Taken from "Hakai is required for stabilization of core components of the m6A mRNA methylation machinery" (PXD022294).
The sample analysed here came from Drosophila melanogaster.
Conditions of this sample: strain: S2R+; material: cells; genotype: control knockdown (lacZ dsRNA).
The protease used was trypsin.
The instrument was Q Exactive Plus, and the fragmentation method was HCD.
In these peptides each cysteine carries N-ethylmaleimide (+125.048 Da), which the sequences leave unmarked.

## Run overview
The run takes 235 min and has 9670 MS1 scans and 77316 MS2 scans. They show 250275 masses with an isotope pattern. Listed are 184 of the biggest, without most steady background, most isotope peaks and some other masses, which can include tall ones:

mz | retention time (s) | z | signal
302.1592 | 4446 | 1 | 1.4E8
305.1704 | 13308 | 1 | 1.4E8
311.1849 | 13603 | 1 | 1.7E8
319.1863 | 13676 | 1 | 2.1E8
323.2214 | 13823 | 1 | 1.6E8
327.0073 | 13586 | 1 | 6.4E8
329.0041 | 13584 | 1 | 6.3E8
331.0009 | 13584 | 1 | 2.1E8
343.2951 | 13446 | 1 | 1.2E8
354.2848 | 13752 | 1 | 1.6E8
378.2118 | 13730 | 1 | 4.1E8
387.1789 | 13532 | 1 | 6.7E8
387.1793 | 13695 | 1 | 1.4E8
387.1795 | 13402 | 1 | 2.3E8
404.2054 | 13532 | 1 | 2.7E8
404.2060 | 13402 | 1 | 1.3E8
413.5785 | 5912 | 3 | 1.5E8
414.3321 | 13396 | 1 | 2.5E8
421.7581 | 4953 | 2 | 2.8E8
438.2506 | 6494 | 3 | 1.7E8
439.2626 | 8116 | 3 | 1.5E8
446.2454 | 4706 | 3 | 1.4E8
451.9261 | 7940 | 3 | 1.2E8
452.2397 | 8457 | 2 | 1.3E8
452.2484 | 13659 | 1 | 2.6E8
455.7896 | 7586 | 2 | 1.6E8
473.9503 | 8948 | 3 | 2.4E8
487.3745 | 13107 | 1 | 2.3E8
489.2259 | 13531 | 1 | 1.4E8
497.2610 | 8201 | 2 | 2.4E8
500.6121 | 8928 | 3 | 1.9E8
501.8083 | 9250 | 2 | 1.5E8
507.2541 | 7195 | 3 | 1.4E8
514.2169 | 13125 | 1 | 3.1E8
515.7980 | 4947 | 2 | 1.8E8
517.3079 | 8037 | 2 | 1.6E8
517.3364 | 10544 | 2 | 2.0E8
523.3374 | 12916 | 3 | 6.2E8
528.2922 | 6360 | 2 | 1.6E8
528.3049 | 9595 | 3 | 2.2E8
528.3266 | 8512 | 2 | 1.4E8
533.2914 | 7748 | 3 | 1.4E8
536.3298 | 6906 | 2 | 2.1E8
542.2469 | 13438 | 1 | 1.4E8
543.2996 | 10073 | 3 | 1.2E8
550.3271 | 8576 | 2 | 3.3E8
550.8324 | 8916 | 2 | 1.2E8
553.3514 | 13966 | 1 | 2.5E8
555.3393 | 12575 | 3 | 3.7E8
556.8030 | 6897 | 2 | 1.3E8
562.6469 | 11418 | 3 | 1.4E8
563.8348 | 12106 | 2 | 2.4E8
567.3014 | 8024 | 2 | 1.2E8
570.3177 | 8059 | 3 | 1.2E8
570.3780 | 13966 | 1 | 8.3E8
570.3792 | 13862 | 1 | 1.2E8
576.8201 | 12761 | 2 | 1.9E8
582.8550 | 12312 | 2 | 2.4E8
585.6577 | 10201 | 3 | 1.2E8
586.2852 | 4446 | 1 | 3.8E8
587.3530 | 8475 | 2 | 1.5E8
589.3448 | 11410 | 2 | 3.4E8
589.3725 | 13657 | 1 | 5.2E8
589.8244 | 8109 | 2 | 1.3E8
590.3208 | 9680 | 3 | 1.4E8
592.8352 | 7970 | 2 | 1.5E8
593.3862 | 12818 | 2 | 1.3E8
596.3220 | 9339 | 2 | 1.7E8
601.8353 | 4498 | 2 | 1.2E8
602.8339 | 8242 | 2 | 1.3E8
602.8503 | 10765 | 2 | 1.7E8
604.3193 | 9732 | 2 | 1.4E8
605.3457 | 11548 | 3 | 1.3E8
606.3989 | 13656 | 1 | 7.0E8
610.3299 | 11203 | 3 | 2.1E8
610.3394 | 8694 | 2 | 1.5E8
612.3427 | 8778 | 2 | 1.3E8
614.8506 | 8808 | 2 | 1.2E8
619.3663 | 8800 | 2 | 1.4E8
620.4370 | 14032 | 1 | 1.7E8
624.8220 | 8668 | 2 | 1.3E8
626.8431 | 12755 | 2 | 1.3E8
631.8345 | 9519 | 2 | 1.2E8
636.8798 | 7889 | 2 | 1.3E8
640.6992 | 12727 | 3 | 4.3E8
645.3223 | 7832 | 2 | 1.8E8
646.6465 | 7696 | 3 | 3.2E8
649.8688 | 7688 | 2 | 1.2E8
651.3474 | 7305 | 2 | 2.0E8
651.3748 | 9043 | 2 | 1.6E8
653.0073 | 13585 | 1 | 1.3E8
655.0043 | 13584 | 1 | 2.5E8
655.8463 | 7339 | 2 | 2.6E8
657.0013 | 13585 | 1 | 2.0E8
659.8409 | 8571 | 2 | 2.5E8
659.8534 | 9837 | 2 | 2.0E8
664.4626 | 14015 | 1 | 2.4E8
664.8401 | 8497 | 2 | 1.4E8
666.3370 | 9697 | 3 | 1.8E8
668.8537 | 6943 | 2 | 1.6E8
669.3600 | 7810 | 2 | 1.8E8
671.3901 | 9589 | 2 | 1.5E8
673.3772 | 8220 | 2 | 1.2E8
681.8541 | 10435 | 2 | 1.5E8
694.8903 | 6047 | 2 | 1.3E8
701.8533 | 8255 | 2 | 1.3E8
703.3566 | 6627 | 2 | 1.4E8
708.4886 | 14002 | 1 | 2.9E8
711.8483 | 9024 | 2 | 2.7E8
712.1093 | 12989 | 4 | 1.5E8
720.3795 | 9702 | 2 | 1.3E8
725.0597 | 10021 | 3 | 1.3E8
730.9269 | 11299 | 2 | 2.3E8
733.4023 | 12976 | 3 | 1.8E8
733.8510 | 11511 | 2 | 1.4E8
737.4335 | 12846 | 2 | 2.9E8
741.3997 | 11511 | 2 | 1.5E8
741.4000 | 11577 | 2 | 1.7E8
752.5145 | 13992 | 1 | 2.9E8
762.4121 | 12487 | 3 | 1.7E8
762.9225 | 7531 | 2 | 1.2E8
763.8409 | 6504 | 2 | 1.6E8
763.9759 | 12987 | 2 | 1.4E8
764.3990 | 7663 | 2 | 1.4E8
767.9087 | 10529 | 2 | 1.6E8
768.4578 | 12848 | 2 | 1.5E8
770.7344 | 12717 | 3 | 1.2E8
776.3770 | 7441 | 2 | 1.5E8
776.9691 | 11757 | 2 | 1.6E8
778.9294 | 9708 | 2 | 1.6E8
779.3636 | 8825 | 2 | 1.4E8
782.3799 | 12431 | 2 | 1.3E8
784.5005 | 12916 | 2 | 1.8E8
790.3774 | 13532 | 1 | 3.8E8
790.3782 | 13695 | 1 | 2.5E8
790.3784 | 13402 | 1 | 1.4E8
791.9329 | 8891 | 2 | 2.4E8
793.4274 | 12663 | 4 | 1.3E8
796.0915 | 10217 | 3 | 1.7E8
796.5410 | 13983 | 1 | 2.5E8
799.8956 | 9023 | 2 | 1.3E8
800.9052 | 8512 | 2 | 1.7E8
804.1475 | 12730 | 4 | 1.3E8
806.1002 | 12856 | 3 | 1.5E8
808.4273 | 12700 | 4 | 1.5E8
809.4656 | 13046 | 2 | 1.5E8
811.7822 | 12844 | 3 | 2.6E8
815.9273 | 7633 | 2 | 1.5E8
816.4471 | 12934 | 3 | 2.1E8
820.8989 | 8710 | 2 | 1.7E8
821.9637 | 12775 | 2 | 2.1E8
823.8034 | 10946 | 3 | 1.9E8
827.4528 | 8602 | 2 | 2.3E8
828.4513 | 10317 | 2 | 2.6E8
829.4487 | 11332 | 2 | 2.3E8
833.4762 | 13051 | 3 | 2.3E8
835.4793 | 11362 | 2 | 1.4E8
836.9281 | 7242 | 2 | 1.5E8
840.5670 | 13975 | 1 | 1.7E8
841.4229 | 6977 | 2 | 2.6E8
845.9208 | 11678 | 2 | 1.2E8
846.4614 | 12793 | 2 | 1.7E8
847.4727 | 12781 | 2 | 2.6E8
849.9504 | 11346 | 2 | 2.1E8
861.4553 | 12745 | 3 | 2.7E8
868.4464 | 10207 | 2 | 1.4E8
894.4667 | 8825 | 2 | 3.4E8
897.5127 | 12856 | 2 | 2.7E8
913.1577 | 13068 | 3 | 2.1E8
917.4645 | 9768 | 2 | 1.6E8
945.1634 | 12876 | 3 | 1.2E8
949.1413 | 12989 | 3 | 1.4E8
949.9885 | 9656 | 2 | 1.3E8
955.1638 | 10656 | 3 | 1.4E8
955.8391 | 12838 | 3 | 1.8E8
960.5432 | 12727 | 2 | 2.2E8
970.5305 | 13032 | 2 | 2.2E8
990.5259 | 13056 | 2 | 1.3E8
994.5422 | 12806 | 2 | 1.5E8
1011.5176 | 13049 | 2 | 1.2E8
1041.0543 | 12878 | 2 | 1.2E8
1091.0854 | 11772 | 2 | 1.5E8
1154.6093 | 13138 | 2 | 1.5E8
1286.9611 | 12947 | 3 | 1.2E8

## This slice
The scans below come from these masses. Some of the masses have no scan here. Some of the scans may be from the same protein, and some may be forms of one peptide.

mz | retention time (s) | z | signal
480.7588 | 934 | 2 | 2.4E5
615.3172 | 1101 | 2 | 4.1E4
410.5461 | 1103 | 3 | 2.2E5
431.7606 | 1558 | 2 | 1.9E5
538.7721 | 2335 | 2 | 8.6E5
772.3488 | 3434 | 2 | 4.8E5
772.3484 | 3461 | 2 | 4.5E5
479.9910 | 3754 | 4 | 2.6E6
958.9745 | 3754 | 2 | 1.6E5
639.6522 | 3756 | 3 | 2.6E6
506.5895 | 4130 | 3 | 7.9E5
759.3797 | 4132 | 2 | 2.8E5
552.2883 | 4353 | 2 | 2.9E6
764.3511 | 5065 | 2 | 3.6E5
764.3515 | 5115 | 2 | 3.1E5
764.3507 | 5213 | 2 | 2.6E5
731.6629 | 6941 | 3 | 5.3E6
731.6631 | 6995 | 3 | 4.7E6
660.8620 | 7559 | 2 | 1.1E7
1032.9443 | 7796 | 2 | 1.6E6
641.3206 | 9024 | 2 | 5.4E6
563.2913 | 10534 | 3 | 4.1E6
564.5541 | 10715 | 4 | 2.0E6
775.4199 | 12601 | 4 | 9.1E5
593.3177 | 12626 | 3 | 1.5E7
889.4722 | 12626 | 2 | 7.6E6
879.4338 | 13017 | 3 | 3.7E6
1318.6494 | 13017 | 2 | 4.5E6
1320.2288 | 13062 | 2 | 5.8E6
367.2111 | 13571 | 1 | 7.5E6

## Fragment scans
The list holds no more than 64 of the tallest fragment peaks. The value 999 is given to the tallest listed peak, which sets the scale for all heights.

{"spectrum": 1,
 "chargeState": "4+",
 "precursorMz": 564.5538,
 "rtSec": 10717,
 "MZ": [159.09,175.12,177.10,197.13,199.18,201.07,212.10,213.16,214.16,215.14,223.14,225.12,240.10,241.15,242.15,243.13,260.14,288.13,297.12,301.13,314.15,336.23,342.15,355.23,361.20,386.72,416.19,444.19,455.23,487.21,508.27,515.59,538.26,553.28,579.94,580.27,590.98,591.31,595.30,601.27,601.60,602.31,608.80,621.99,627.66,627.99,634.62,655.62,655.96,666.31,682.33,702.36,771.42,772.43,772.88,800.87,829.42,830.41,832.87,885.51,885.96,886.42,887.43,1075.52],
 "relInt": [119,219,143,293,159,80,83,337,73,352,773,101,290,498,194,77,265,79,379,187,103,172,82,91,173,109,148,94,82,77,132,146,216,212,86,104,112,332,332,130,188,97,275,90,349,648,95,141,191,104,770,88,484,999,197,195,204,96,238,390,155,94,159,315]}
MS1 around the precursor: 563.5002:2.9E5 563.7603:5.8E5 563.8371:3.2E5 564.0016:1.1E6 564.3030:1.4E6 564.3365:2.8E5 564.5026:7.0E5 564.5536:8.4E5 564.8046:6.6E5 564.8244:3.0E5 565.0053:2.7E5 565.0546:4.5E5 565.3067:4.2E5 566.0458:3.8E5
ID: EIIQLLCIKPYSHSELSR via the M+1 peak
Est. probability: 90%
Source protein: E3 ubiquitin-protein ligase UBR1 (Ubr1, Q9VX91)
Fragment matches: 215.14 (a2); 591.31 (y5); 1075.52 (y9); 175.12 (y1); 538.26 (y9++); 553.28 (y13+++); 829.42 (y13++); 772.88 (y12++); 885.96 (y14++); 515.59 (y12+++); 590.98 (y14+++); 225.12 (b2-H2O); 602.31 (y10++); 243.13 (b2)

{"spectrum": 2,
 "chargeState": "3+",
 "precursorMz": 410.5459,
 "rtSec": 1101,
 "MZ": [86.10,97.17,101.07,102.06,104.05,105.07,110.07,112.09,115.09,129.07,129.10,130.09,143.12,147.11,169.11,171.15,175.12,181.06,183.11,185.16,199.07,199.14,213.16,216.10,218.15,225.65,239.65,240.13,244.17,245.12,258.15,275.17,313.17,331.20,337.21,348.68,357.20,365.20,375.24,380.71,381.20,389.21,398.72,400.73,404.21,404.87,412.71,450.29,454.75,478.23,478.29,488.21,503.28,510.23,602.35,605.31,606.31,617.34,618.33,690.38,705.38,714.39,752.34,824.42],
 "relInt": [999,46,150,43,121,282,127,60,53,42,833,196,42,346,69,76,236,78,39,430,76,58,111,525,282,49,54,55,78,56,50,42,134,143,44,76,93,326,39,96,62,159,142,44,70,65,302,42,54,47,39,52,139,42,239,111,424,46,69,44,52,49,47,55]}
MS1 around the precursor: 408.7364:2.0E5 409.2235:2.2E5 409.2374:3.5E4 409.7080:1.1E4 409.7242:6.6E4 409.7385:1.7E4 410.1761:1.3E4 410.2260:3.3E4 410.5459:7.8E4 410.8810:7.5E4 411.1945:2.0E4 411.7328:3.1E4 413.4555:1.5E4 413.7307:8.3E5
ID: RAHIM(+15.99)AQMQK
Est. probability: 99%
Source protein: E3 ubiquitin-protein ligase UBR1 (Ubr1, Q9VX91)
Fragment matches: 86.10 (imm(L/I)); 129.10 (y1-H2O); 147.11 (y1); 365.20 (b3); 412.71 (b7++); 130.09 (y1-NH3); 389.21 (prec-CH4SO+++); 101.07 (imm(Q)); 313.17 (b5++); 110.07 (imm(H)); 104.05 (imm(M)); 605.31 (y5); 348.68 (b6++); 404.87 (prec-NH3+++); 112.09 (imm(R-NH3)); 824.42 (b7); 239.65 (b4++); 258.15 (y2-NH3); 478.23 (b8++); 752.34 (y6); 337.21 (a3); 450.29 (a4); 275.17 (y2); 478.29 (b4); 183.11 (b3++)

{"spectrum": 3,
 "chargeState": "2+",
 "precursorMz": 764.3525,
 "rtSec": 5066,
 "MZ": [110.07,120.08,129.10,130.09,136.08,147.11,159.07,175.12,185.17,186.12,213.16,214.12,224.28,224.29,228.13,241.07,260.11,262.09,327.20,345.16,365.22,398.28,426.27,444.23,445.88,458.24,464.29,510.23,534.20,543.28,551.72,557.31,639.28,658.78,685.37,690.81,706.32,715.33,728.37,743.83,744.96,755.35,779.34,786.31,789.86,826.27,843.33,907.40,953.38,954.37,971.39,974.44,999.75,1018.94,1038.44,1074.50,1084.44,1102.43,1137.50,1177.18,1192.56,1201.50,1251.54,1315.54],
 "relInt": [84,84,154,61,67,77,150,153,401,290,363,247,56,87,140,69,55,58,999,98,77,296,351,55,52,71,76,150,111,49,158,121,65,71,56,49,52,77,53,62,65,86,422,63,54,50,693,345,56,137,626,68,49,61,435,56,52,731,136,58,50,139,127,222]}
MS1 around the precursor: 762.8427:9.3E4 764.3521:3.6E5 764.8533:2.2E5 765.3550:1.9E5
ID: VLNVMQGM(+15.99)ESM(+15.99)TR
Est. probability: 99%
Source protein: E3 ubiquitin-protein ligase UBR1 (Ubr1, Q9VX91)
Fragment matches: 327.20 (b3); 1102.43 (y9); 843.33 (y7); 971.39 (y8); 1038.44 (y9-CH4SO); 779.34 (y7-CH4SO); 185.17 (a2); 213.16 (b2); 426.27 (b4); 907.40 (y8-CH4SO); 398.28 (a4); 186.12 (internal NV-CO); 214.12 (internal NV); 1315.54 (y11); 551.72 (y9++); 175.12 (y1); 510.23 (y4); 228.13 (internal LN); 1201.50 (y10); 954.37 (y8-NH3); 1137.50 (y10-CH4SO); 1251.54 (y11-CH4SO); 557.31 (b5); 345.16 (internal NVM); 755.35 (prec-H2O++); 458.24 (internal LNVM); 639.28 (y5); 786.31 (y6); 953.38 (y8-H2O); 685.37 (b6); 260.11 (internal MQ)

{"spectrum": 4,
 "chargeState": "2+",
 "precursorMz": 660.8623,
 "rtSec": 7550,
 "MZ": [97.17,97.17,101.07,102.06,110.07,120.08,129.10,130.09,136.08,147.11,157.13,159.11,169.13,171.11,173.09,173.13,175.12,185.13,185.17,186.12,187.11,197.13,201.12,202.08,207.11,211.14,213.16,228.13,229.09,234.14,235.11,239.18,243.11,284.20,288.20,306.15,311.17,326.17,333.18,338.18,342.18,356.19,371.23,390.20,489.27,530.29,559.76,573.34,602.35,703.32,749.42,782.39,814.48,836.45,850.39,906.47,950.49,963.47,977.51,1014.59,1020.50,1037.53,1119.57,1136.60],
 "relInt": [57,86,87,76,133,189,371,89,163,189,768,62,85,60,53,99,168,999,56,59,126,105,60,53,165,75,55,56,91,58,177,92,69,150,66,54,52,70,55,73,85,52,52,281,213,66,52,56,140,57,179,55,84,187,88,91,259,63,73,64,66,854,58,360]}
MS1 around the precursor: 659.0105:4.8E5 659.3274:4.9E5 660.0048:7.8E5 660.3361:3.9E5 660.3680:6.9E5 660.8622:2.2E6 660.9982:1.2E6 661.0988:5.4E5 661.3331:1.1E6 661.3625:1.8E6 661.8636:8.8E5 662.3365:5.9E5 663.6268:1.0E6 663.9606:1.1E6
ID: ALVSNSFIVGGEK
Est. probability: 99%
Source protein: E3 ubiquitin-protein ligase UBR1 (Ubr1, Q9VX91)
Fragment matches: 185.13 (b2); 1037.53 (y10); 157.13 (a2); 129.10 (y1-H2O); 1136.60 (y11); 390.20 (y4); 950.49 (y9); 489.27 (y5); 147.11 (y1); 120.08 (imm(F)); 836.45 (y8); 749.42 (y7); 235.11 (internal SF); 207.11 (internal SF-CO); 284.20 (b3); 602.35 (y6); 187.11 (internal VS); 130.09 (y1-NH3); 102.06 (imm(E)); 1020.50 (y10-NH3); 159.11 (internal VS-CO); 1119.57 (y11-NH3); 185.17 (internal LV-CO); 333.18 (y3); 213.16 (internal LV); 202.08 (internal SN); 371.23 (b4)

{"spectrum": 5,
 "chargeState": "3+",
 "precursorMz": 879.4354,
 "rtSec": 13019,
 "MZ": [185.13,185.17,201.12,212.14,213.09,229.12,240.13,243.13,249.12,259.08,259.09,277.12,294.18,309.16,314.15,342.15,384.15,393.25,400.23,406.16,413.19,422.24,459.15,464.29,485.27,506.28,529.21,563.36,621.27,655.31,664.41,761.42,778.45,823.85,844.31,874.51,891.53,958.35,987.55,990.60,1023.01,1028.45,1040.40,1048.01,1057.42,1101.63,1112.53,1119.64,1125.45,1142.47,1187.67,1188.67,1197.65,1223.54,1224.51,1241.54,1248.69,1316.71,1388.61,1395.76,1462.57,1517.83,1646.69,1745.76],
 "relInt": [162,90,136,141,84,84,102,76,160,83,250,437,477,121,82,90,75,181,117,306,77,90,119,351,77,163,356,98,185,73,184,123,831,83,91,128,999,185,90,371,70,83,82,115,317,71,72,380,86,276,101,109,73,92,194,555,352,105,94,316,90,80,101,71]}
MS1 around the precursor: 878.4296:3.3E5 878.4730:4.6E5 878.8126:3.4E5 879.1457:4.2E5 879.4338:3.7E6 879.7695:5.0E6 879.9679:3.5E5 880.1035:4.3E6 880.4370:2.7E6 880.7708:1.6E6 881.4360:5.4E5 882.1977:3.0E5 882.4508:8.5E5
ID: ALPDGNSGNSDNVFEEVINTVAVFK
Est. probability: 99%
Source protein: E3 ubiquitin-protein ligase UBR1 (Ubr1, Q9VX91)
Fragment matches: 891.53 (y8); 778.45 (y7); 1241.54 (b13); 294.18 (y2); 277.12 (internal FE); 1119.64 (y10); 990.60 (y9); 1248.69 (y11); 464.29 (y4); 1395.76 (y12); 406.16 (internal FEE); 1142.47 (b12); 259.09 (internal EE); 1224.51 (b13-NH3); 664.41 (y6); 393.25 (y3); 185.13 (b2); 249.12 (internal FE-CO); 201.12 (internal TV); 874.51 (y8-NH3); 761.42 (y7-NH3); 1646.69 (b16); 563.36 (y5); 1388.61 (b14); 1223.54 (b13-H2O); 1125.45 (b12-NH3); 213.09 (internal PD); 229.12 (internal EV); 384.15 (internal PDGN); 655.31 (b7); 1101.63 (y10-H2O); 1745.76 (b17)

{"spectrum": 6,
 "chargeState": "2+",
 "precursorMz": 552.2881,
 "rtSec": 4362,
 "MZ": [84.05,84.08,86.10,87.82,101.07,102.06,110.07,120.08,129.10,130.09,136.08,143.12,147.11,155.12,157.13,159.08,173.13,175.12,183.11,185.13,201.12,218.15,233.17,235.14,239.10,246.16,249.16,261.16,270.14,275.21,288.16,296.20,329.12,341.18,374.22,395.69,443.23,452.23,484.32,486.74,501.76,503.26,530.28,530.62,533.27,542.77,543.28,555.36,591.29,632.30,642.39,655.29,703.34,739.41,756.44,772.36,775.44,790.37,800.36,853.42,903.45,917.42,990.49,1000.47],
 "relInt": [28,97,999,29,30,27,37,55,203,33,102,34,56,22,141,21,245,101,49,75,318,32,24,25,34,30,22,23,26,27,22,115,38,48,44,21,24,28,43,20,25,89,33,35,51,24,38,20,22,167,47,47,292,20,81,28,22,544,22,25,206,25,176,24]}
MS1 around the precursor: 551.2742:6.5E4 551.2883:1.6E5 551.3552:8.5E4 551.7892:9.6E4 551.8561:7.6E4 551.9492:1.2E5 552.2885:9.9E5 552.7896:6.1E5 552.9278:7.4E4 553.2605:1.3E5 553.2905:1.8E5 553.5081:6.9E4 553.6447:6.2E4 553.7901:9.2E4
ID: LSLSAEEQAR
Est. probability: 99%
Source protein: E3 ubiquitin-protein ligase UBR1 (Ubr1, Q9VX91)
Fragment matches: 86.10 (imm(L/I)); 790.37 (y7); 201.12 (b2); 703.34 (y6); 173.13 (a2); 903.45 (y8); 990.49 (y9); 632.30 (y5); 296.20 (b3-H2O); 175.12 (y1); 503.26 (y4); 183.11 (b2-H2O); 374.22 (y3); 543.28 (prec-H2O++); 101.07 (imm(Q)); 246.16 (y2); 772.36 (y7-H2O); 84.05 (imm(E-H2O)); 452.23 (y8++); 102.06 (imm(E)); 270.14 (internal SLS-H2O); 443.23 (y8-H2O++); 288.16 (internal SLS); 395.69 (y7++); 159.08 (internal SA); 486.74 (y9-H2O++)

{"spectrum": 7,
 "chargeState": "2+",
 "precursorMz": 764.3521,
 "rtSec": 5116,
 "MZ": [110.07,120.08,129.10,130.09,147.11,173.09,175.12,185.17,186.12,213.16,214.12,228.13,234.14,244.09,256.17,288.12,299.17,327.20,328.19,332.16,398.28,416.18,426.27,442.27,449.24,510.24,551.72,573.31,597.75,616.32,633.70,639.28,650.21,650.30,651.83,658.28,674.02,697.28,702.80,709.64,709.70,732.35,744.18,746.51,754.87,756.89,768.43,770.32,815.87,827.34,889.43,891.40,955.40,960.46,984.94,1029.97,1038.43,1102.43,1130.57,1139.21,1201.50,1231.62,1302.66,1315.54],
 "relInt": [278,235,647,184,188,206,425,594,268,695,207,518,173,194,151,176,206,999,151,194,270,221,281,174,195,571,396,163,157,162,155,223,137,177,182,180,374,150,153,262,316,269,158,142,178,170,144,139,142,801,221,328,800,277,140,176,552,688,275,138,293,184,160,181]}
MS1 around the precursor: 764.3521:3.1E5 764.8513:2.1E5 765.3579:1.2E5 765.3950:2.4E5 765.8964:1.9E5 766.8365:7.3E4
Same precursor as scan 3. A modification may sit on another residue here, which would move the fragments between the two sites. Recurring here: scan 3's b4, y1, y4, y5, y9, y9++, y10 and y11.
ID: VLNVM(+15.99)QGMESM(+15.99)TR
Est. probability: 99%
Source protein: E3 ubiquitin-protein ligase UBR1 (Ubr1, Q9VX91)
Fragment matches: 327.20 (b3); 827.34 (y7); 955.40 (y8); 213.16 (b2); 1102.43 (y9); 185.17 (a2); 510.24 (y4); 1038.43 (y9-CH4SO); 228.13 (internal LN); 175.12 (y1); 551.72 (y9++); 891.40 (y8-CH4SO); 1201.50 (y10); 426.27 (b4); 398.28 (a4); 732.35 (prec-CH4SO++); 186.12 (internal NV-CO); 639.28 (y5); 889.43 (b8); 214.12 (internal NV); 1315.54 (y11); 658.28 (y11++); 573.31 (b5); 770.32 (y6)

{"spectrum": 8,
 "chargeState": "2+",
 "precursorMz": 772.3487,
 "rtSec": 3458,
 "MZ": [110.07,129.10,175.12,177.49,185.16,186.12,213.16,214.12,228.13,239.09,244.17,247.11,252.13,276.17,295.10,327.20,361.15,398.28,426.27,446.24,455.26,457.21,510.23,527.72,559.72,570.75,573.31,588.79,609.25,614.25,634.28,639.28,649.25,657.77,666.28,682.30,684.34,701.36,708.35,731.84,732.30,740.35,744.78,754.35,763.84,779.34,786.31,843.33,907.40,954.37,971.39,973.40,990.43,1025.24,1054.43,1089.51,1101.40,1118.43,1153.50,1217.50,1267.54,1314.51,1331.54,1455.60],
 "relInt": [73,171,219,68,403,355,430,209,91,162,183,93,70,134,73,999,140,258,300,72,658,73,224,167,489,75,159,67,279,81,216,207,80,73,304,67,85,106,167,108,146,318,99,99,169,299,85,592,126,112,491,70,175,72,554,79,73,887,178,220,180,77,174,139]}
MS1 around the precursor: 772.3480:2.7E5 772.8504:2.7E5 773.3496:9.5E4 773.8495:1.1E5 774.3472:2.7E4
Relative to scan 3, the neutral mass is about 15.99 Da heavier. Shared peaks include that scan's b2, b3, b4, y1, y6, y7 and y8. Moved by the same mass, divided by the ion's charge: that scan's b5 to 573.31, b6 to 701.36, y9 to 1118.43, y9++ to 559.72, y10 to 1217.50.
ID: VLNVM(+15.99)QGM(+31.99)ESMTR
Est. probability: 50%
Alternative assignments: VLNVM(+15.99)QGMESM(+31.99)TR (confidence 35%)
Source protein: E3 ubiquitin-protein ligase UBR1 (Ubr1, Q9VX91)
Fragment matches, assuming the first: 327.20 (b3); 1118.43 (y9); 843.33 (y7); 1054.43 (y9-CH4SO); 971.39 (y8); 559.72 (y9++); 213.16 (b2); 185.16 (a2); 186.12 (internal NV-CO); 740.35 (prec-CH4SO++); 666.28 (y11++); 426.27 (b4); 609.25 (y10++); 398.28 (a4); 1217.50 (y10); 175.12 (y1); 634.28 (y11-CH4SO++); 214.12 (internal NV); 1267.54 (y11-CH4SO); 1153.50 (y10-CH4SO); 1331.54 (y11); 763.84 (prec-NH3++); 527.72 (y9-CH4SO++); 573.31 (b5); 361.15 (internal NVM(+15.99)); 276.17 (y2); 954.37 (y8-NH3); 701.36 (b6); 247.11 (internal VM(+15.99)); 228.13 (internal LN); 786.31 (y6); 684.34 (b6-NH3); 1314.51 (y11-NH3); 1101.40 (y9-NH3)

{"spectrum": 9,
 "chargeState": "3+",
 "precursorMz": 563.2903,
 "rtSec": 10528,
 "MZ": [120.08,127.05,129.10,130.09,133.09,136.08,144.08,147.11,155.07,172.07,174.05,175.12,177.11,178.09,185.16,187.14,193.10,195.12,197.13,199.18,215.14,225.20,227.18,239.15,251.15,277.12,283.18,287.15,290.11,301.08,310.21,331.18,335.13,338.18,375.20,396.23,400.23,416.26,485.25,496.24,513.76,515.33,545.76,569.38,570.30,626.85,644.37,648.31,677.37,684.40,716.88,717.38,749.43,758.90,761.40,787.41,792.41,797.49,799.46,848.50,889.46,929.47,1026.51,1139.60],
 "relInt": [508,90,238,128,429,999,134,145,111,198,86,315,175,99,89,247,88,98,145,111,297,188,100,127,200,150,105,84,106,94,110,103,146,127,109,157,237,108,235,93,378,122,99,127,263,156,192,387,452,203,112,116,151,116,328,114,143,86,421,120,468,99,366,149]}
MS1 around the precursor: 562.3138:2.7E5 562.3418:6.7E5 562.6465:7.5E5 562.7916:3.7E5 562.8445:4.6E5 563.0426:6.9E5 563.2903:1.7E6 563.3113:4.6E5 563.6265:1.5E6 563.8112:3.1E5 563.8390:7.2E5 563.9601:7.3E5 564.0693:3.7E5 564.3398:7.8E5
ID: NGYTLLHQLYFYR
Est. probability: 99%
Source protein: E3 ubiquitin-protein ligase UBR1 (Ubr1, Q9VX91)
Fragment matches: 136.08 (imm(Y)); 120.08 (imm(F)); 889.46 (y6); 677.37 (y10++); 648.31 (y4); 513.76 (y7++); 1026.51 (y7); 761.40 (y5); 175.12 (y1); 215.14 (internal TL); 570.30 (y8++); 187.14 (internal TL-CO); 485.25 (y3); 251.15 (internal LH); 172.07 (b2); 626.85 (y9++); 1139.60 (y8); 335.13 (b3); 197.13 (internal TL-H2O); 144.08 (a2); 338.18 (y2); 758.90 (y11++); 787.41 (y12++); 199.18 (internal LL-CO); 227.18 (internal LL)

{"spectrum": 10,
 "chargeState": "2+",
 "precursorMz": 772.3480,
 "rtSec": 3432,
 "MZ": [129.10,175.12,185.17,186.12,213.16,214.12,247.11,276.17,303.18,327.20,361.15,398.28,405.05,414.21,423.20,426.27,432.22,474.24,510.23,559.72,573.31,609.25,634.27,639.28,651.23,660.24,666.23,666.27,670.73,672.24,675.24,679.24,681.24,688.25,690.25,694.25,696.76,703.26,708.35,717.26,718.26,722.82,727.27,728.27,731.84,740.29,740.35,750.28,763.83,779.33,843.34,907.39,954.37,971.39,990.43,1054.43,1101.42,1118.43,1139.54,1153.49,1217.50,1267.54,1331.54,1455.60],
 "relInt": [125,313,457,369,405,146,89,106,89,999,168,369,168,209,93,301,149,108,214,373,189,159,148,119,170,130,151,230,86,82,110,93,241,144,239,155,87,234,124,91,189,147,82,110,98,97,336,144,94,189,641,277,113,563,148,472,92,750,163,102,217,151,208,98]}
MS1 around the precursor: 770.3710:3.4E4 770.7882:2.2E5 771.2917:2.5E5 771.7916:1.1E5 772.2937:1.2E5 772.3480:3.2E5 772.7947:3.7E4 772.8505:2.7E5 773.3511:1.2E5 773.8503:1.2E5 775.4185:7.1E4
Compared with scan 3, this peptide measures about 15.99 Da heavier. Shared peaks include scan 3's b2, b3, b4, y1, y7 and y8. Shifted by that mass, divided by the ion's charge: that scan's b5 to 573.31, y9 to 1118.43, y9++ to 559.72, y10 to 1217.50, y11 to 1331.54.
ID: VLNVM(+15.99)QGM(+31.99)ESMTR
Est. probability: 50%
Alternative assignments: VLNVM(+15.99)QGMESM(+31.99)TR (confidence 35%)
Source protein: E3 ubiquitin-protein ligase UBR1 (Ubr1, Q9VX91)
Fragment matches, assuming the first: 327.20 (b3); 1118.43 (y9); 843.34 (y7); 971.39 (y8); 1054.43 (y9-CH4SO); 185.17 (a2); 213.16 (b2); 559.72 (y9++); 398.28 (a4); 186.12 (internal NV-CO); 740.35 (prec-CH4SO++); 175.12 (y1); 426.27 (b4); 666.27 (y11++); 1217.50 (y10); 1331.54 (y11); 573.31 (b5); 361.15 (internal NVM(+15.99)); 609.25 (y10++); 1267.54 (y11-CH4SO); 634.27 (y11-CH4SO++); 722.82 (y12++); 214.12 (internal NV); 954.37 (y8-NH3); 474.24 (internal LNVM(+15.99)); 276.17 (y2); 1153.49 (y10-CH4SO); 763.83 (prec-NH3++); 247.11 (internal VM(+15.99))

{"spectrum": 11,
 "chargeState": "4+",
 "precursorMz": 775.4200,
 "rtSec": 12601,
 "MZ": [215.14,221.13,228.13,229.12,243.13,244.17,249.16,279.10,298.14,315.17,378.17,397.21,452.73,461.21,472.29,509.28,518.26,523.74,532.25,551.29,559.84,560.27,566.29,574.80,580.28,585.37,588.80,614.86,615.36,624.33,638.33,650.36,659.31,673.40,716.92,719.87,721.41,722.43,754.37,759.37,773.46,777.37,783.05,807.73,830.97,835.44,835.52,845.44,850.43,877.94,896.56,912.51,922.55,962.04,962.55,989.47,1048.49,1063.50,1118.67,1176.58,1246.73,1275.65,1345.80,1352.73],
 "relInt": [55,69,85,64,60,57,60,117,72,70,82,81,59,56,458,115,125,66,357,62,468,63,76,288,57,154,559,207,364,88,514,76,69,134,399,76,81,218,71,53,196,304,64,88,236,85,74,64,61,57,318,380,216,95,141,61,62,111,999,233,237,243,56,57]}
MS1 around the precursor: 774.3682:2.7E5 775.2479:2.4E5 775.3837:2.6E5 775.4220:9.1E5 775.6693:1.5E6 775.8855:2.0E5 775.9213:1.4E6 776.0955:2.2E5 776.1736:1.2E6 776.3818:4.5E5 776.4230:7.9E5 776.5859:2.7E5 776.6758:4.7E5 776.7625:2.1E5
ID: KVADHVANCLVYDISVQPVSIHLPLSR
Est. probability: 99%
Source protein: E3 ubiquitin-protein ligase UBR1 (Ubr1, Q9VX91)
Fragment matches: 1118.67 (y10); 588.80 (b10++); 638.33 (b11++); 559.84 (y10++); 472.29 (y4); 716.92 (y13++); 912.51 (y16++); 615.36 (y11-NH3++); 532.25 (b9++); 777.37 (b13++); 1275.65 (b11); 1246.73 (y11); 830.97 (y15++); 1176.58 (b10); 722.43 (y6); 922.55 (y8); 614.86 (y11-H2O++); 773.46 (y14++); 585.37 (y5); 962.55 (y17++ isotope); 673.40 (y12++); 279.10 (internal YD); 1063.50 (b9); 962.04 (y17++); 228.13 (y4-NH3++); 835.44 (b8); 378.17 (internal VYD); 721.41 (b7); 397.21 (b4-NH3); 650.36 (b6); 719.87 (b12++); 835.52 (y7); 315.17 (internal SVQ); 523.74 (b9-NH3++); 229.12 (internal DI); 551.29 (b5); 580.28 (b10-NH3++); 1345.80 (y12)

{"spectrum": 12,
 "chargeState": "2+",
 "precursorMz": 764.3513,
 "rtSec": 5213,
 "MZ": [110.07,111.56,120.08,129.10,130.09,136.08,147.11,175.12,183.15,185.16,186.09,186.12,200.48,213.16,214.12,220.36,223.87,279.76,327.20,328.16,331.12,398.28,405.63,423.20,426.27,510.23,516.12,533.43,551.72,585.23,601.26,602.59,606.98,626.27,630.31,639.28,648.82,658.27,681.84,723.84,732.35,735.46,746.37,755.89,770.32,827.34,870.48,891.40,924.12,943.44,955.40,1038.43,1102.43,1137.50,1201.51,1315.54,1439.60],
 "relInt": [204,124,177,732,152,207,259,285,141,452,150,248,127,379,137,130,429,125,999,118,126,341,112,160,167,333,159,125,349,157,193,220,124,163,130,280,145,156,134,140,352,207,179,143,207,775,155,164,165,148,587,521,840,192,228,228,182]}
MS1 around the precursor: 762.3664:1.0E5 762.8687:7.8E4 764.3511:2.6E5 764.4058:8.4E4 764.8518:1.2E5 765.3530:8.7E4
Same precursor as scan 7, but 2 min later. Shared peaks include scan 7's y6, y7, y8, y9, y9++, y10, y11 and y11++.
ID: VLNVM(+15.99)QGMESM(+15.99)TR
Est. probability: 99%
Source protein: E3 ubiquitin-protein ligase UBR1 (Ubr1, Q9VX91)
Fragment matches: 327.20 (b3); 1102.43 (y9); 827.34 (y7); 955.40 (y8); 1038.43 (y9-CH4SO); 185.16 (a2); 213.16 (b2); 732.35 (prec-CH4SO++); 551.72 (y9++); 398.28 (a4); 510.23 (y4); 175.12 (y1); 639.28 (y5); 186.12 (internal NV-CO); 1315.54 (y11); 1201.51 (y10); 770.32 (y6); 601.26 (y10++); 1137.50 (y10-CH4SO); 426.27 (b4); 891.40 (y8-CH4SO); 626.27 (y11-CH4SO++); 423.20 (y3); 658.27 (y11++); 186.09 (internal QG); 214.12 (internal NV)

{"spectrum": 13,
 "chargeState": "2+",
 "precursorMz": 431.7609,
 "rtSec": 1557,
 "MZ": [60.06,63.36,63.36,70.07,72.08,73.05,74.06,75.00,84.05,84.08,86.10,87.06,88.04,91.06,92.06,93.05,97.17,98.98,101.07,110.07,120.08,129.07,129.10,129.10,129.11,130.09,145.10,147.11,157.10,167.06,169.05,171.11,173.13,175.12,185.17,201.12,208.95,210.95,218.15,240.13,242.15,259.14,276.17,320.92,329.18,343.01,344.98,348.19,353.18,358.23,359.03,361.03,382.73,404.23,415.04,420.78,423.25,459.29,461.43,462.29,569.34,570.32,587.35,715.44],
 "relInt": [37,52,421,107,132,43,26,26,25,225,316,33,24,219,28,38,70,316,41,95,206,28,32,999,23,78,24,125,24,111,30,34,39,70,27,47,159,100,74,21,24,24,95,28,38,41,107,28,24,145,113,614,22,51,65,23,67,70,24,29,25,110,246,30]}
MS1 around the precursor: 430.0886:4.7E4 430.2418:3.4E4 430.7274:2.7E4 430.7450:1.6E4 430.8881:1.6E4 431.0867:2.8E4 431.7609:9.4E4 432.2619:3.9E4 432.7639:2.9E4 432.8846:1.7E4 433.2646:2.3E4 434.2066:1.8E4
ID: FKQLQAK
Est. probability: 98%
Source protein: E3 ubiquitin-protein ligase UBR1 (Ubr1, Q9VX91)
Fragment matches: 129.10 (y1-H2O); 86.10 (imm(L/I)); 587.35 (y5); 84.08 (imm(K-NH3)); 120.08 (imm(F)); 358.23 (y6++); 147.11 (y1); 570.32 (y5-NH3); 276.17 (b2); 130.09 (y1-NH3); 218.15 (y2); 459.29 (y4); 423.25 (prec-NH3++); 404.23 (b3); 201.12 (y2-NH3); 101.07 (imm(Q)); 329.18 (y3-NH3); 715.44 (y6); 84.05 (imm(Q-NH3)); 259.14 (b2-NH3)

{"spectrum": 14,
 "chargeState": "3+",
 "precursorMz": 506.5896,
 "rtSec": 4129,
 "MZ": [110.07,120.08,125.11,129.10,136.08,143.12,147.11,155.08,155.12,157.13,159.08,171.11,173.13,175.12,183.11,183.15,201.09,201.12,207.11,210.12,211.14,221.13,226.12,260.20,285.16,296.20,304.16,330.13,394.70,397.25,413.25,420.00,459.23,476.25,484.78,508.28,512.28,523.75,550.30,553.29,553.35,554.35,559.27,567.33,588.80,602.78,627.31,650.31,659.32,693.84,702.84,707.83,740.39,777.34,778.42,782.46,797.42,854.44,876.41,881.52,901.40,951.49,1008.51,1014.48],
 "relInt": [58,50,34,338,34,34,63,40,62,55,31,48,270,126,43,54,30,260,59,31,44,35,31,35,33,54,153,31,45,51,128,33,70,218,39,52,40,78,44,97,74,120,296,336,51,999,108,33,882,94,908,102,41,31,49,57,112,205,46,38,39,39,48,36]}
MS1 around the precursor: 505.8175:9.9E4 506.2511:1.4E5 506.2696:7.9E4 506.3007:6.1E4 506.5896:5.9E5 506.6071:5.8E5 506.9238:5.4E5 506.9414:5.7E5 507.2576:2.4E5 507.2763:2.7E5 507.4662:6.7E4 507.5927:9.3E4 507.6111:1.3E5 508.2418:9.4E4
Relative to scan 6, the neutral mass is about 414.19 Da heavier. Recurring here: scan 6's b2 and y1. Shifted by that mass, divided by the ion's charge: that scan's y7++ to 602.78 (y10++ here), y8++ to 659.32 (y11++ here).
ID: LSLSAEEQAREER
Est. probability: 99%
Source protein: E3 ubiquitin-protein ligase UBR1 (Ubr1, Q9VX91)
Fragment matches: 602.78 (y10++); 702.84 (y12++); 659.32 (y11++); 559.27 (y9++); 173.13 (a2); 201.12 (b2); 304.16 (y2); 175.12 (y1); 693.84 (y12-H2O++); 523.75 (y8++); 459.23 (y7++); 296.20 (b3-H2O); 394.70 (y6++); 183.11 (b2-H2O); 650.31 (y11-H2O++); 159.08 (internal SA); 330.13 (internal AEE); 201.09 (internal AE)
Probably co-isolated: KNVAPGPGGLDDHLK, charge 3, m/z 506.61; its peaks: 147.11 (y1); 260.20 (y2); 397.25 (y3); 413.25 (b4); 512.28 (y4); 567.33 (b6); 627.31 (y5); 740.39 (y6); 778.42 (b9); 797.42 (y7); 854.44 (y8); 951.49 (y9); 1008.51 (y10)

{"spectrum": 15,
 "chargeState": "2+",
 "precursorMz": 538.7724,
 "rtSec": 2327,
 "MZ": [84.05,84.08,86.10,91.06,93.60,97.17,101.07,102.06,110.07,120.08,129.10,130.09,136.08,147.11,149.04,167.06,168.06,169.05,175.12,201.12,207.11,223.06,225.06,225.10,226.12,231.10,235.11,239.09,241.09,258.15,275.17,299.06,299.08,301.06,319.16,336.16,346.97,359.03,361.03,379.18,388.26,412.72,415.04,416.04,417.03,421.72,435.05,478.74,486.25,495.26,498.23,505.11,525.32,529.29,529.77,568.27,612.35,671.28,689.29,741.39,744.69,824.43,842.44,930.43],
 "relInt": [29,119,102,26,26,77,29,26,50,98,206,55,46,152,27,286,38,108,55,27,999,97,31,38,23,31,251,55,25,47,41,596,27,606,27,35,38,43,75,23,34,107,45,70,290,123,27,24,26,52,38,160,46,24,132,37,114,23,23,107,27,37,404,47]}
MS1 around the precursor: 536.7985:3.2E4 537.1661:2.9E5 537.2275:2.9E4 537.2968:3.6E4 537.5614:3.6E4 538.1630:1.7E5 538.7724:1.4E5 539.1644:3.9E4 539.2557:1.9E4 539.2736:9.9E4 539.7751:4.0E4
ID: SFTESHLQK
Est. probability: 99%
Source protein: E3 ubiquitin-protein ligase UBR1 (Ubr1, Q9VX91)
Fragment matches: 207.11 (a2); 842.44 (y7); 235.11 (b2); 129.10 (y1-H2O); 147.11 (y1); 529.77 (prec-H2O++); 421.72 (y7++); 84.08 (imm(K-NH3)); 612.35 (y5); 741.39 (y6); 412.72 (y7-H2O++); 86.10 (imm(L/I)); 120.08 (imm(F)); 130.09 (y1-NH3); 495.26 (y8++); 110.07 (imm(H)); 930.43 (b8); 258.15 (y2-NH3); 525.32 (y4); 275.17 (y2); 225.10 (internal SH); 824.43 (y7-H2O); 336.16 (b3); 388.26 (y3); 231.10 (internal TE); 84.05 (imm(E-H2O)); 101.07 (imm(Q)); 102.06 (imm(E)); 486.25 (y8-H2O++); 689.29 (b6); 671.28 (b6-H2O)

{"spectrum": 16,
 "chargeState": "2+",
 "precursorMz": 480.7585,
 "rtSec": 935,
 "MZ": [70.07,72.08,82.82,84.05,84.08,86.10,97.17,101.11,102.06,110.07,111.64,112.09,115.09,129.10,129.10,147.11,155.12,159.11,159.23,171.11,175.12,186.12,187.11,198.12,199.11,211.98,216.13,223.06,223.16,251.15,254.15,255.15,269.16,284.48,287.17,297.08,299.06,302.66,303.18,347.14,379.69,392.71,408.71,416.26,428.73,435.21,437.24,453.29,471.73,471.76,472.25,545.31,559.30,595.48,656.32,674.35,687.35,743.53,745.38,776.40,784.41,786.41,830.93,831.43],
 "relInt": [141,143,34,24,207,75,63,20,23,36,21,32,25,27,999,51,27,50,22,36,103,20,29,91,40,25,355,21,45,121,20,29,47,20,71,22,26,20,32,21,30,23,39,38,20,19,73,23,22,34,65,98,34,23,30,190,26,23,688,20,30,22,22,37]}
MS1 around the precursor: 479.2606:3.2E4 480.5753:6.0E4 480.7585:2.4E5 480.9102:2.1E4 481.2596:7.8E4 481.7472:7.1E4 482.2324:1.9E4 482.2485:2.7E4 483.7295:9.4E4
ID: SKAEELQR
Est. probability: 99%
Source protein: E3 ubiquitin-protein ligase UBR1 (Ubr1, Q9VX91)
Fragment matches: 745.38 (y6); 216.13 (b2); 84.08 (imm(K-NH3)); 674.35 (y5); 175.12 (y1); 545.31 (y4); 198.12 (b2-H2O); 86.10 (imm(L/I)); 437.24 (y7++); 287.17 (b3); 472.25 (prec-NH3++); 269.16 (b3-H2O); 199.11 (b2-NH3); 416.26 (y3); 471.76 (prec-H2O++); 303.18 (y2); 112.09 (imm(R-NH3)); 84.05 (imm(E-H2O)); 102.06 (imm(E)); 428.73 (y7-NH3++); 101.11 (imm(K))

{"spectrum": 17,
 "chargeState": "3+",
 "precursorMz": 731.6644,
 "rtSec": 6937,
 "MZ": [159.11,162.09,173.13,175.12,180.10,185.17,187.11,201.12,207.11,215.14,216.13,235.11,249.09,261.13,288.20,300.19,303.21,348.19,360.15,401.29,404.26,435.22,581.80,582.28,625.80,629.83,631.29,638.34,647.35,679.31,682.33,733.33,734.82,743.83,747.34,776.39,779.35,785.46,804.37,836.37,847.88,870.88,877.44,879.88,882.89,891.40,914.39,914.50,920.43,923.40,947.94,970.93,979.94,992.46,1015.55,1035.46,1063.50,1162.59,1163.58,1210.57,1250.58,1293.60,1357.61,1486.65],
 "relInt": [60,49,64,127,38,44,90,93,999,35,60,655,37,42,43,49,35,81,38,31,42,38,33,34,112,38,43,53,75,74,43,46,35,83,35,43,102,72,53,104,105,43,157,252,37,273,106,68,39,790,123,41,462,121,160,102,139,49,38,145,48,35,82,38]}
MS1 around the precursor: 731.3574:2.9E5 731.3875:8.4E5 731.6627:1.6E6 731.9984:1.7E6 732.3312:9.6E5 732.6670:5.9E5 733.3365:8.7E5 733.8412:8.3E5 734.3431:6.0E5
ID: SFISSNAEM(+15.99)FADTENETRK
Est. probability: 99%
Source protein: E3 ubiquitin-protein ligase UBR1 (Ubr1, Q9VX91)
Fragment matches: 207.11 (a2); 923.40 (y16++); 235.11 (b2); 979.94 (y17++); 891.40 (y16-CH4SO++); 879.88 (y15++); 877.44 (y7); 1210.57 (y10); 1063.50 (y9); 947.94 (y17-CH4SO++); 992.46 (y8); 914.39 (y16-H2O++); 847.88 (y15-CH4SO++); 779.35 (y13++); 201.12 (internal IS); 743.83 (y12++); 1357.61 (y11); 348.19 (b3); 647.35 (y5); 679.31 (y11++); 173.13 (internal IS-CO); 870.88 (y15-H2O++); 776.39 (y6); 404.26 (y3); 970.93 (y17-H2O++); 1486.65 (y12); 360.15 (internal SSNA); 435.22 (b4); 303.21 (y2); 1293.60 (y11-CH4SO); 747.34 (y13-CH4SO++); 734.82 (y12-H2O++)
Probably co-isolated: SVLM(+15.99)TEQQQLLR, charge 2, m/z 731.39; its peaks: 175.12 (y1); 187.11 (b2); 288.20 (y2); 300.19 (b3); 401.29 (y3); 785.46 (y6); 914.50 (y7); 1015.55 (y8); 1162.59 (y9)

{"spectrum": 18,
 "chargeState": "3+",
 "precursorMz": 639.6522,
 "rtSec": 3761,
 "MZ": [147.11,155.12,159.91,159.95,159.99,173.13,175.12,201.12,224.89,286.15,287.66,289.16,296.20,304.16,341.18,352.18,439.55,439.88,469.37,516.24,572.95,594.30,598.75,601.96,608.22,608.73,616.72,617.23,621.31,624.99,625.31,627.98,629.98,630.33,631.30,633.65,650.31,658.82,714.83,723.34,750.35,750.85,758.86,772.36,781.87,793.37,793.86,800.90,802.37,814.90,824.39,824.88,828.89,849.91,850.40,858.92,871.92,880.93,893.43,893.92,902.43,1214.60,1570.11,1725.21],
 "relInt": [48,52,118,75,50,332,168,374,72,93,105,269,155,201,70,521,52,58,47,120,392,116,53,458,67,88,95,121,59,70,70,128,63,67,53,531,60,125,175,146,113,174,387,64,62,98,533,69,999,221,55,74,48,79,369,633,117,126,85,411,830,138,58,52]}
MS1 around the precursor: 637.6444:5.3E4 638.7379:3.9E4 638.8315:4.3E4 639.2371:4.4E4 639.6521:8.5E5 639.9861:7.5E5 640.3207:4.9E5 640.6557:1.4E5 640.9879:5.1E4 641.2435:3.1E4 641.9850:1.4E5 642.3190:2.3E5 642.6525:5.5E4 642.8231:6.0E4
Against scan 14, this peptide measures about 399.19 Da heavier. Recurring here: that scan's b2 and y1. Moved by the same mass, divided by the ion's charge: scan 14's y6++ to 594.30 (y9++ here), y7++ to 658.82 (y10++ here), y8++ to 723.34 (y11++ here), y9++ to 758.86 (y12++ here), y10++ to 802.37 (y13++ here).
ID: LSLSAEEQAREERENR
Est. probability: 99%
Source protein: E3 ubiquitin-protein ligase UBR1 (Ubr1, Q9VX91)
Fragment matches: 802.37 (y13++); 902.43 (y15++); 858.92 (y14++); 793.86 (y13-NH3++); 633.65 (prec-H2O+++); 352.18 (y5++); 601.96 (y15+++); 893.92 (y15-NH3++); 572.95 (y14+++); 758.86 (y12++); 201.12 (b2); 850.40 (y14-NH3++); 173.13 (a2); 289.16 (y2); 814.90 (b14++); 714.83 (y11-NH3++); 750.85 (y12-NH3++ isotope); 175.12 (y1); 296.20 (b3-H2O); 723.34 (y11++); 1214.60 (b11); 658.82 (y10++); 871.92 (b15++); 594.30 (y9++); 750.35 (y12-NH3++); 287.66 (y4++); 793.37 (y13-H2O++); 286.15 (internal RE); 893.43 (y15-H2O++); 849.91 (y14-H2O++); 650.31 (y10-NH3++)

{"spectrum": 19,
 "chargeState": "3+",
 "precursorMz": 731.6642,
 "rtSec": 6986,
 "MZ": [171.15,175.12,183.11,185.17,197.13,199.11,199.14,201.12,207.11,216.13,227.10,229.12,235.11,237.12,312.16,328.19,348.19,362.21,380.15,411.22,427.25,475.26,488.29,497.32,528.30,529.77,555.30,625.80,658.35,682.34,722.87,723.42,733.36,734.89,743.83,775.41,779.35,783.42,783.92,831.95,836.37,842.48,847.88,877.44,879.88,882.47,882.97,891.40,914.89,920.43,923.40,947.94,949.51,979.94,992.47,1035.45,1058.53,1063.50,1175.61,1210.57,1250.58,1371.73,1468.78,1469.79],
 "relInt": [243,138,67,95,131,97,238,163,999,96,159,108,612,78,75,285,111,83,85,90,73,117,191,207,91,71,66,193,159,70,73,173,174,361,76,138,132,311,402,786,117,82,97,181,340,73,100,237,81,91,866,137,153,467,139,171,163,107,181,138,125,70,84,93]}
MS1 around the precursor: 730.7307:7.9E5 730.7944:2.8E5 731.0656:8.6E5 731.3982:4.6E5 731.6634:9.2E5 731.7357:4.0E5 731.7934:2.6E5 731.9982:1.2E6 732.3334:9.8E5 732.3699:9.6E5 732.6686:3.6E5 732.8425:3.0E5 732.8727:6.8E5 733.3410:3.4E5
Same precursor as scan 17. Recurring here: that scan's y8, y9, y10, y12++, y13++, y15++, y16++ and y17++.
ID: SFISSNAEM(+15.99)FADTENETRK
Est. probability: 99%
Source protein: E3 ubiquitin-protein ligase UBR1 (Ubr1, Q9VX91)
Fragment matches: 207.11 (a2); 923.40 (y16++); 235.11 (b2); 979.94 (y17++); 879.88 (y15++); 891.40 (y16-CH4SO++); 877.44 (y7); 992.47 (y8); 1210.57 (y10); 947.94 (y17-CH4SO++); 779.35 (y13++); 836.37 (b8); 348.19 (b3); 1063.50 (y9); 847.88 (y15-CH4SO++); 914.89 (y16-NH3++); 743.83 (y12++)

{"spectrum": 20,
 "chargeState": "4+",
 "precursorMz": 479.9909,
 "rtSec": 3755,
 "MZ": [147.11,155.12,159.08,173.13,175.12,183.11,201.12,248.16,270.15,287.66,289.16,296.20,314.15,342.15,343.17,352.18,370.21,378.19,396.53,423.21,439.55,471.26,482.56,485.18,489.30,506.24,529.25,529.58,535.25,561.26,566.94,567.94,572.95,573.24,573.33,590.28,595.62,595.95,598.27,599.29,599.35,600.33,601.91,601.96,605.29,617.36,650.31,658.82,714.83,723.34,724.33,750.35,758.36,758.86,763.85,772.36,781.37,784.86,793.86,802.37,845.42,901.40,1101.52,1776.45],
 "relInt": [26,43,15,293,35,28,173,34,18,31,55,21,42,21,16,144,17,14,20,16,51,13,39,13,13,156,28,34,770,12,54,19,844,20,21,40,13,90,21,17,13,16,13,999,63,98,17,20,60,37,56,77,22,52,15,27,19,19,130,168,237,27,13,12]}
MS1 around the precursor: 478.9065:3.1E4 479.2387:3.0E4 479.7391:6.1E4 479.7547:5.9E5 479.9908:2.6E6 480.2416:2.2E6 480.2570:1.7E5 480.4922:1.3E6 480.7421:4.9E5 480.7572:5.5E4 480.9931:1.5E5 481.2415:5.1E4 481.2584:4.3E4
Same neutral mass as scan 18, in a different charge state and at about the same time. Recurring here: that scan's y4++, y5++, y10++, y11++, y12++, y13++, y14+++ and y15+++.
ID: LSLSAEEQAREERENR
Est. probability: 99%
Source protein: E3 ubiquitin-protein ligase UBR1 (Ubr1, Q9VX91)
Fragment matches: 601.96 (y15+++); 572.95 (y14+++); 535.25 (y13+++); 173.13 (a2); 201.12 (b2); 802.37 (y13++); 506.24 (y12+++); 352.18 (y5++); 793.86 (y13-NH3++); 750.35 (y12-NH3++); 714.83 (y11-NH3++); 289.16 (y2); 758.86 (y12++); 439.55 (y10+++); 482.56 (y11+++); 723.34 (y11++); 175.12 (y1); 287.66 (y4++); 183.11 (b2-H2O); 296.20 (b3-H2O); 396.53 (y9+++); 658.82 (y10++); 650.31 (y10-NH3++); 599.29 (b11-NH3++); 343.17 (y5-H2O++); 159.08 (internal SA)

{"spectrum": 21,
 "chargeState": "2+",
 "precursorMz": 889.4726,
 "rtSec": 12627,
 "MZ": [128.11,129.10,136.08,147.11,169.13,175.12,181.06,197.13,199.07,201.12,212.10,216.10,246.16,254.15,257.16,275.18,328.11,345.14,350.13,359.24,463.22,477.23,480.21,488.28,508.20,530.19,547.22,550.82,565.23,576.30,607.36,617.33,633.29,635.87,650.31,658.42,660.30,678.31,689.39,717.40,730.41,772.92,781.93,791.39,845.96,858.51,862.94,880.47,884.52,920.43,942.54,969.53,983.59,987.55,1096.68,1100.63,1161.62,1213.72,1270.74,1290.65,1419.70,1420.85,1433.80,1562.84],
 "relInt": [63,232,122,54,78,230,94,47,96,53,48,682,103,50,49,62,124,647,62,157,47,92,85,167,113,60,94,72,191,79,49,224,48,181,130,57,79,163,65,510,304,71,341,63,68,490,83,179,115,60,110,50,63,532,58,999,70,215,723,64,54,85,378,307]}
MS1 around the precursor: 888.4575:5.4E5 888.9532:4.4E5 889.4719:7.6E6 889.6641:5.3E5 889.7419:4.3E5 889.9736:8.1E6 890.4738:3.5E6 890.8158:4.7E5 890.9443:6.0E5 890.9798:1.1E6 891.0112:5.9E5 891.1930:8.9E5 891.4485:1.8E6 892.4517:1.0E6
ID: SQEYGILEKLEELAR
Est. probability: 99%
Source protein: E3 ubiquitin-protein ligase UBR1 (Ubr1, Q9VX91)
Fragment matches: 1100.63 (y9); 1270.74 (y11); 216.10 (b2); 345.14 (b3); 987.55 (y8); 717.40 (y12++); 858.51 (y7); 1433.80 (y12); 781.93 (y13++); 1562.84 (y13); 730.41 (y6); 175.12 (y1); 617.33 (y5); 1213.72 (y10); 565.23 (b5); 635.87 (y11++); 880.47 (prec-H2O++); 488.28 (y4); 678.31 (b6); 359.24 (y3); 650.31 (a6); 328.11 (b3-NH3); 136.08 (imm(Y)); 508.20 (b4); 246.16 (y2); 199.07 (b2-NH3); 547.22 (b5-H2O); 480.21 (a4); 660.30 (b6-H2O); 550.82 (y9++); 772.92 (y13-H2O++); 1161.62 (b10); 845.96 (y14++); 1290.65 (b11); 791.39 (b7); 350.13 (internal EYG); 920.43 (b8); 1419.70 (b12); 969.53 (y8-H2O); 607.36 (y10++); 463.22 (internal EYGI)

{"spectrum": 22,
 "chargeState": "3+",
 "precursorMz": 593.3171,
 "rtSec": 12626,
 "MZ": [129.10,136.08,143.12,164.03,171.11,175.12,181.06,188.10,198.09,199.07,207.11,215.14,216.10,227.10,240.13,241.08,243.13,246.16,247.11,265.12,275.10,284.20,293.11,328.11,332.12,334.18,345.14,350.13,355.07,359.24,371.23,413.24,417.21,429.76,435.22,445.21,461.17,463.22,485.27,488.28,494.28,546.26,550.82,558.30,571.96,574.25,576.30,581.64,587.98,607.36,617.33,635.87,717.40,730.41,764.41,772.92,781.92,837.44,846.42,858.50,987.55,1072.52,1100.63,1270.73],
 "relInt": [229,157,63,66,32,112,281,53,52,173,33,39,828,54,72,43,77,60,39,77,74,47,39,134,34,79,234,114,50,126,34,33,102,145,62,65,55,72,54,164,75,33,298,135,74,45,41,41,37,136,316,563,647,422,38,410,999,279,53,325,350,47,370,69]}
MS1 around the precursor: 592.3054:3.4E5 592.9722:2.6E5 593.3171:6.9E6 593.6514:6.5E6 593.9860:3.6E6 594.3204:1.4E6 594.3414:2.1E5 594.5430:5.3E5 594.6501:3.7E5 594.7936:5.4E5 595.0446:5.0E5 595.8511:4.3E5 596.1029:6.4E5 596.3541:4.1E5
The same neutral mass as scan 21, at another charge and at about the same time. Recurring here: scan 21's y8, y9, y9++, y10++, y11, y11++, y12++ and y13++.
ID: SQEYGILEKLEELAR
Est. probability: 99%
Source protein: E3 ubiquitin-protein ligase UBR1 (Ubr1, Q9VX91)
Fragment matches: 781.92 (y13++); 216.10 (b2); 717.40 (y12++); 635.87 (y11++); 730.41 (y6); 772.92 (y13-H2O++); 1100.63 (y9); 987.55 (y8); 858.50 (y7); 617.33 (y5); 550.82 (y9++); 837.44 (y14-NH3++); 345.14 (b3); 199.07 (b2-NH3); 488.28 (y4); 136.08 (imm(Y)); 429.76 (y7++); 607.36 (y10++); 328.11 (b3-NH3); 359.24 (y3); 350.13 (internal EYG); 175.12 (y1); 334.18 (internal YGI); 265.12 (internal EY-CO); 243.13 (internal LE); 494.28 (y8++); 275.10 (internal EY-H2O); 463.22 (internal EYGI); 1270.73 (y11); 143.12 (internal GI-CO); 246.16 (y2); 485.27 (y8-H2O++); 188.10 (a2); 198.09 (b2-H2O); 284.20 (internal GIL); 215.14 (internal LE-CO); 293.11 (internal EY); 332.12 (internal EYG-H2O); 371.23 (internal LEK); 413.24 (internal GILE); 171.11 (internal GI)

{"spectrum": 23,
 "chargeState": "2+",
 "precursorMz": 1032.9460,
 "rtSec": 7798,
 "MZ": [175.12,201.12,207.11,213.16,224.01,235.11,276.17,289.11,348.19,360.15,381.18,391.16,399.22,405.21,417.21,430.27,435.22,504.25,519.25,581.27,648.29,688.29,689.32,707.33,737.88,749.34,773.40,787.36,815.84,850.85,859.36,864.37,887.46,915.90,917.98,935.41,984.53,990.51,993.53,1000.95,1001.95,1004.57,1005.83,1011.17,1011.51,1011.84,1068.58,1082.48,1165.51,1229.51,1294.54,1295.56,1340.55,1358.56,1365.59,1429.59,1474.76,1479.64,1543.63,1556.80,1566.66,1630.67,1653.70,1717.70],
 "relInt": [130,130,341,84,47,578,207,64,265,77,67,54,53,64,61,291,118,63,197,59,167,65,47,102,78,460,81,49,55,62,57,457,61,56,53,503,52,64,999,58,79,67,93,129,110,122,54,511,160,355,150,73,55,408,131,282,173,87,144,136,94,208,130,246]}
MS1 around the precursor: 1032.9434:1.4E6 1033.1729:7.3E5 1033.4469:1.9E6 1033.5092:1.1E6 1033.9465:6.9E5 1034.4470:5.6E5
Relative to scan 19, the neutral mass is about 128.09 Da lighter. Recurring here: that scan's b2 and b3. Moved by the same mass, divided by the ion's charge: scan 19's y7 to 749.34 (y6 here), y8 to 864.37 (y7 here), y9 to 935.41 (y8 here), y10 to 1082.48 (y9 here), y15++ to 815.84 (y14++ here).
ID: SFISSNAEM(+15.99)FADTENETR
Est. probability: 99%
Source protein: E3 ubiquitin-protein ligase UBR1 (Ubr1, Q9VX91)
Fragment matches: 235.11 (b2); 1082.48 (y9); 935.41 (y8); 749.34 (y6); 864.37 (y7); 1358.56 (y11); 1229.51 (y10); 207.11 (a2); 1429.59 (y12); 348.19 (b3); 1717.70 (y15); 1630.67 (y14); 276.17 (y2); 519.25 (y4); 648.29 (y5); 1165.51 (y10-CH4SO); 1543.63 (y13); 1365.59 (y12-CH4SO); 1653.70 (y15-CH4SO); 201.12 (internal IS); 175.12 (y1); 435.22 (b4); 707.33 (b7); 1566.66 (y14-CH4SO); 1479.64 (y13-CH4SO); 360.15 (internal SSNA); 289.11 (internal SSN); 405.21 (y3); 504.25 (b5-H2O); 850.85 (y15-NH3++); 417.21 (b4-H2O); 1000.95 (prec-CH4SO++); 859.36 (y15++); 915.90 (y16++); 815.84 (y14++); 1340.55 (y11-H2O); 689.32 (b7-H2O)

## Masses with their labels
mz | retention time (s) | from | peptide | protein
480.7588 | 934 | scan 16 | SKAEELQR | Ubr1
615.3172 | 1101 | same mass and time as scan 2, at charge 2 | RAHIM(+15.99)AQMQK | Ubr1
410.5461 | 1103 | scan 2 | RAHIM(+15.99)AQMQK | Ubr1
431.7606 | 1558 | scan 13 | FKQLQAK | Ubr1
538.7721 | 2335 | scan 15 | SFTESHLQK | Ubr1
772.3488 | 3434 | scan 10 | VLNVM(+15.99)QGM(+31.99)ESMTR (site uncertain) | Ubr1
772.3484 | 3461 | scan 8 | VLNVM(+15.99)QGM(+31.99)ESMTR (site uncertain) | Ubr1
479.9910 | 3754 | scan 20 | LSLSAEEQAREERENR | Ubr1
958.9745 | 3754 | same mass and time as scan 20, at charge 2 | LSLSAEEQAREERENR | Ubr1
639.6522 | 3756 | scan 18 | LSLSAEEQAREERENR | Ubr1
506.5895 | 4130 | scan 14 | LSLSAEEQAREER | Ubr1
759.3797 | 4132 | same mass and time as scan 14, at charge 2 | LSLSAEEQAREER | Ubr1
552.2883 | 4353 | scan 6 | LSLSAEEQAR | Ubr1
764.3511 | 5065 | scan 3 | VLNVMQGM(+15.99)ESM(+15.99)TR | Ubr1
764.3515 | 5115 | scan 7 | VLNVM(+15.99)QGMESM(+15.99)TR | Ubr1
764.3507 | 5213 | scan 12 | VLNVM(+15.99)QGMESM(+15.99)TR | Ubr1
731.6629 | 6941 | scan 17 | SFISSNAEM(+15.99)FADTENETRK | Ubr1
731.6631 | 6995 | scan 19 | SFISSNAEM(+15.99)FADTENETRK | Ubr1
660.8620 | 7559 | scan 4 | ALVSNSFIVGGEK | Ubr1
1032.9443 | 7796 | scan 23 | SFISSNAEM(+15.99)FADTENETR | Ubr1
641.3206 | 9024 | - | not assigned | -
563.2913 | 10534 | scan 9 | NGYTLLHQLYFYR | Ubr1
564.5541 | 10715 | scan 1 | EIIQLLCIKPYSHSELSR via the M+1 peak | Ubr1
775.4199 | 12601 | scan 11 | KVADHVANCLVYDISVQPVSIHLPLSR | Ubr1
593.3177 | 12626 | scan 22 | SQEYGILEKLEELAR | Ubr1
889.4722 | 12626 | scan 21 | SQEYGILEKLEELAR | Ubr1
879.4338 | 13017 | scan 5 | ALPDGNSGNSDNVFEEVINTVAVFK | Ubr1
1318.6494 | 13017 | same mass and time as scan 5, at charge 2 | ALPDGNSGNSDNVFEEVINTVAVFK | Ubr1
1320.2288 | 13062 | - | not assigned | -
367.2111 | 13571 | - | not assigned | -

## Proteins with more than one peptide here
- Scans 1, 2, 3, 4, 5, 6, 7, 8, 9, 10, 11, 12, 13, 14, 15, 16, 17, 18, 19, 20, 21, 22 and 23: 16 peptides of E3 ubiquitin-protein ligase UBR1 (Ubr1, Q9VX91). These scans cover residues 525-537, 587-599, 605-631, 688-700, 797-839, 873-880, 934-942, 968-982, 1000-1006, 1027-1042, 1050-1059 and 1063-1081 of its 1824 residues.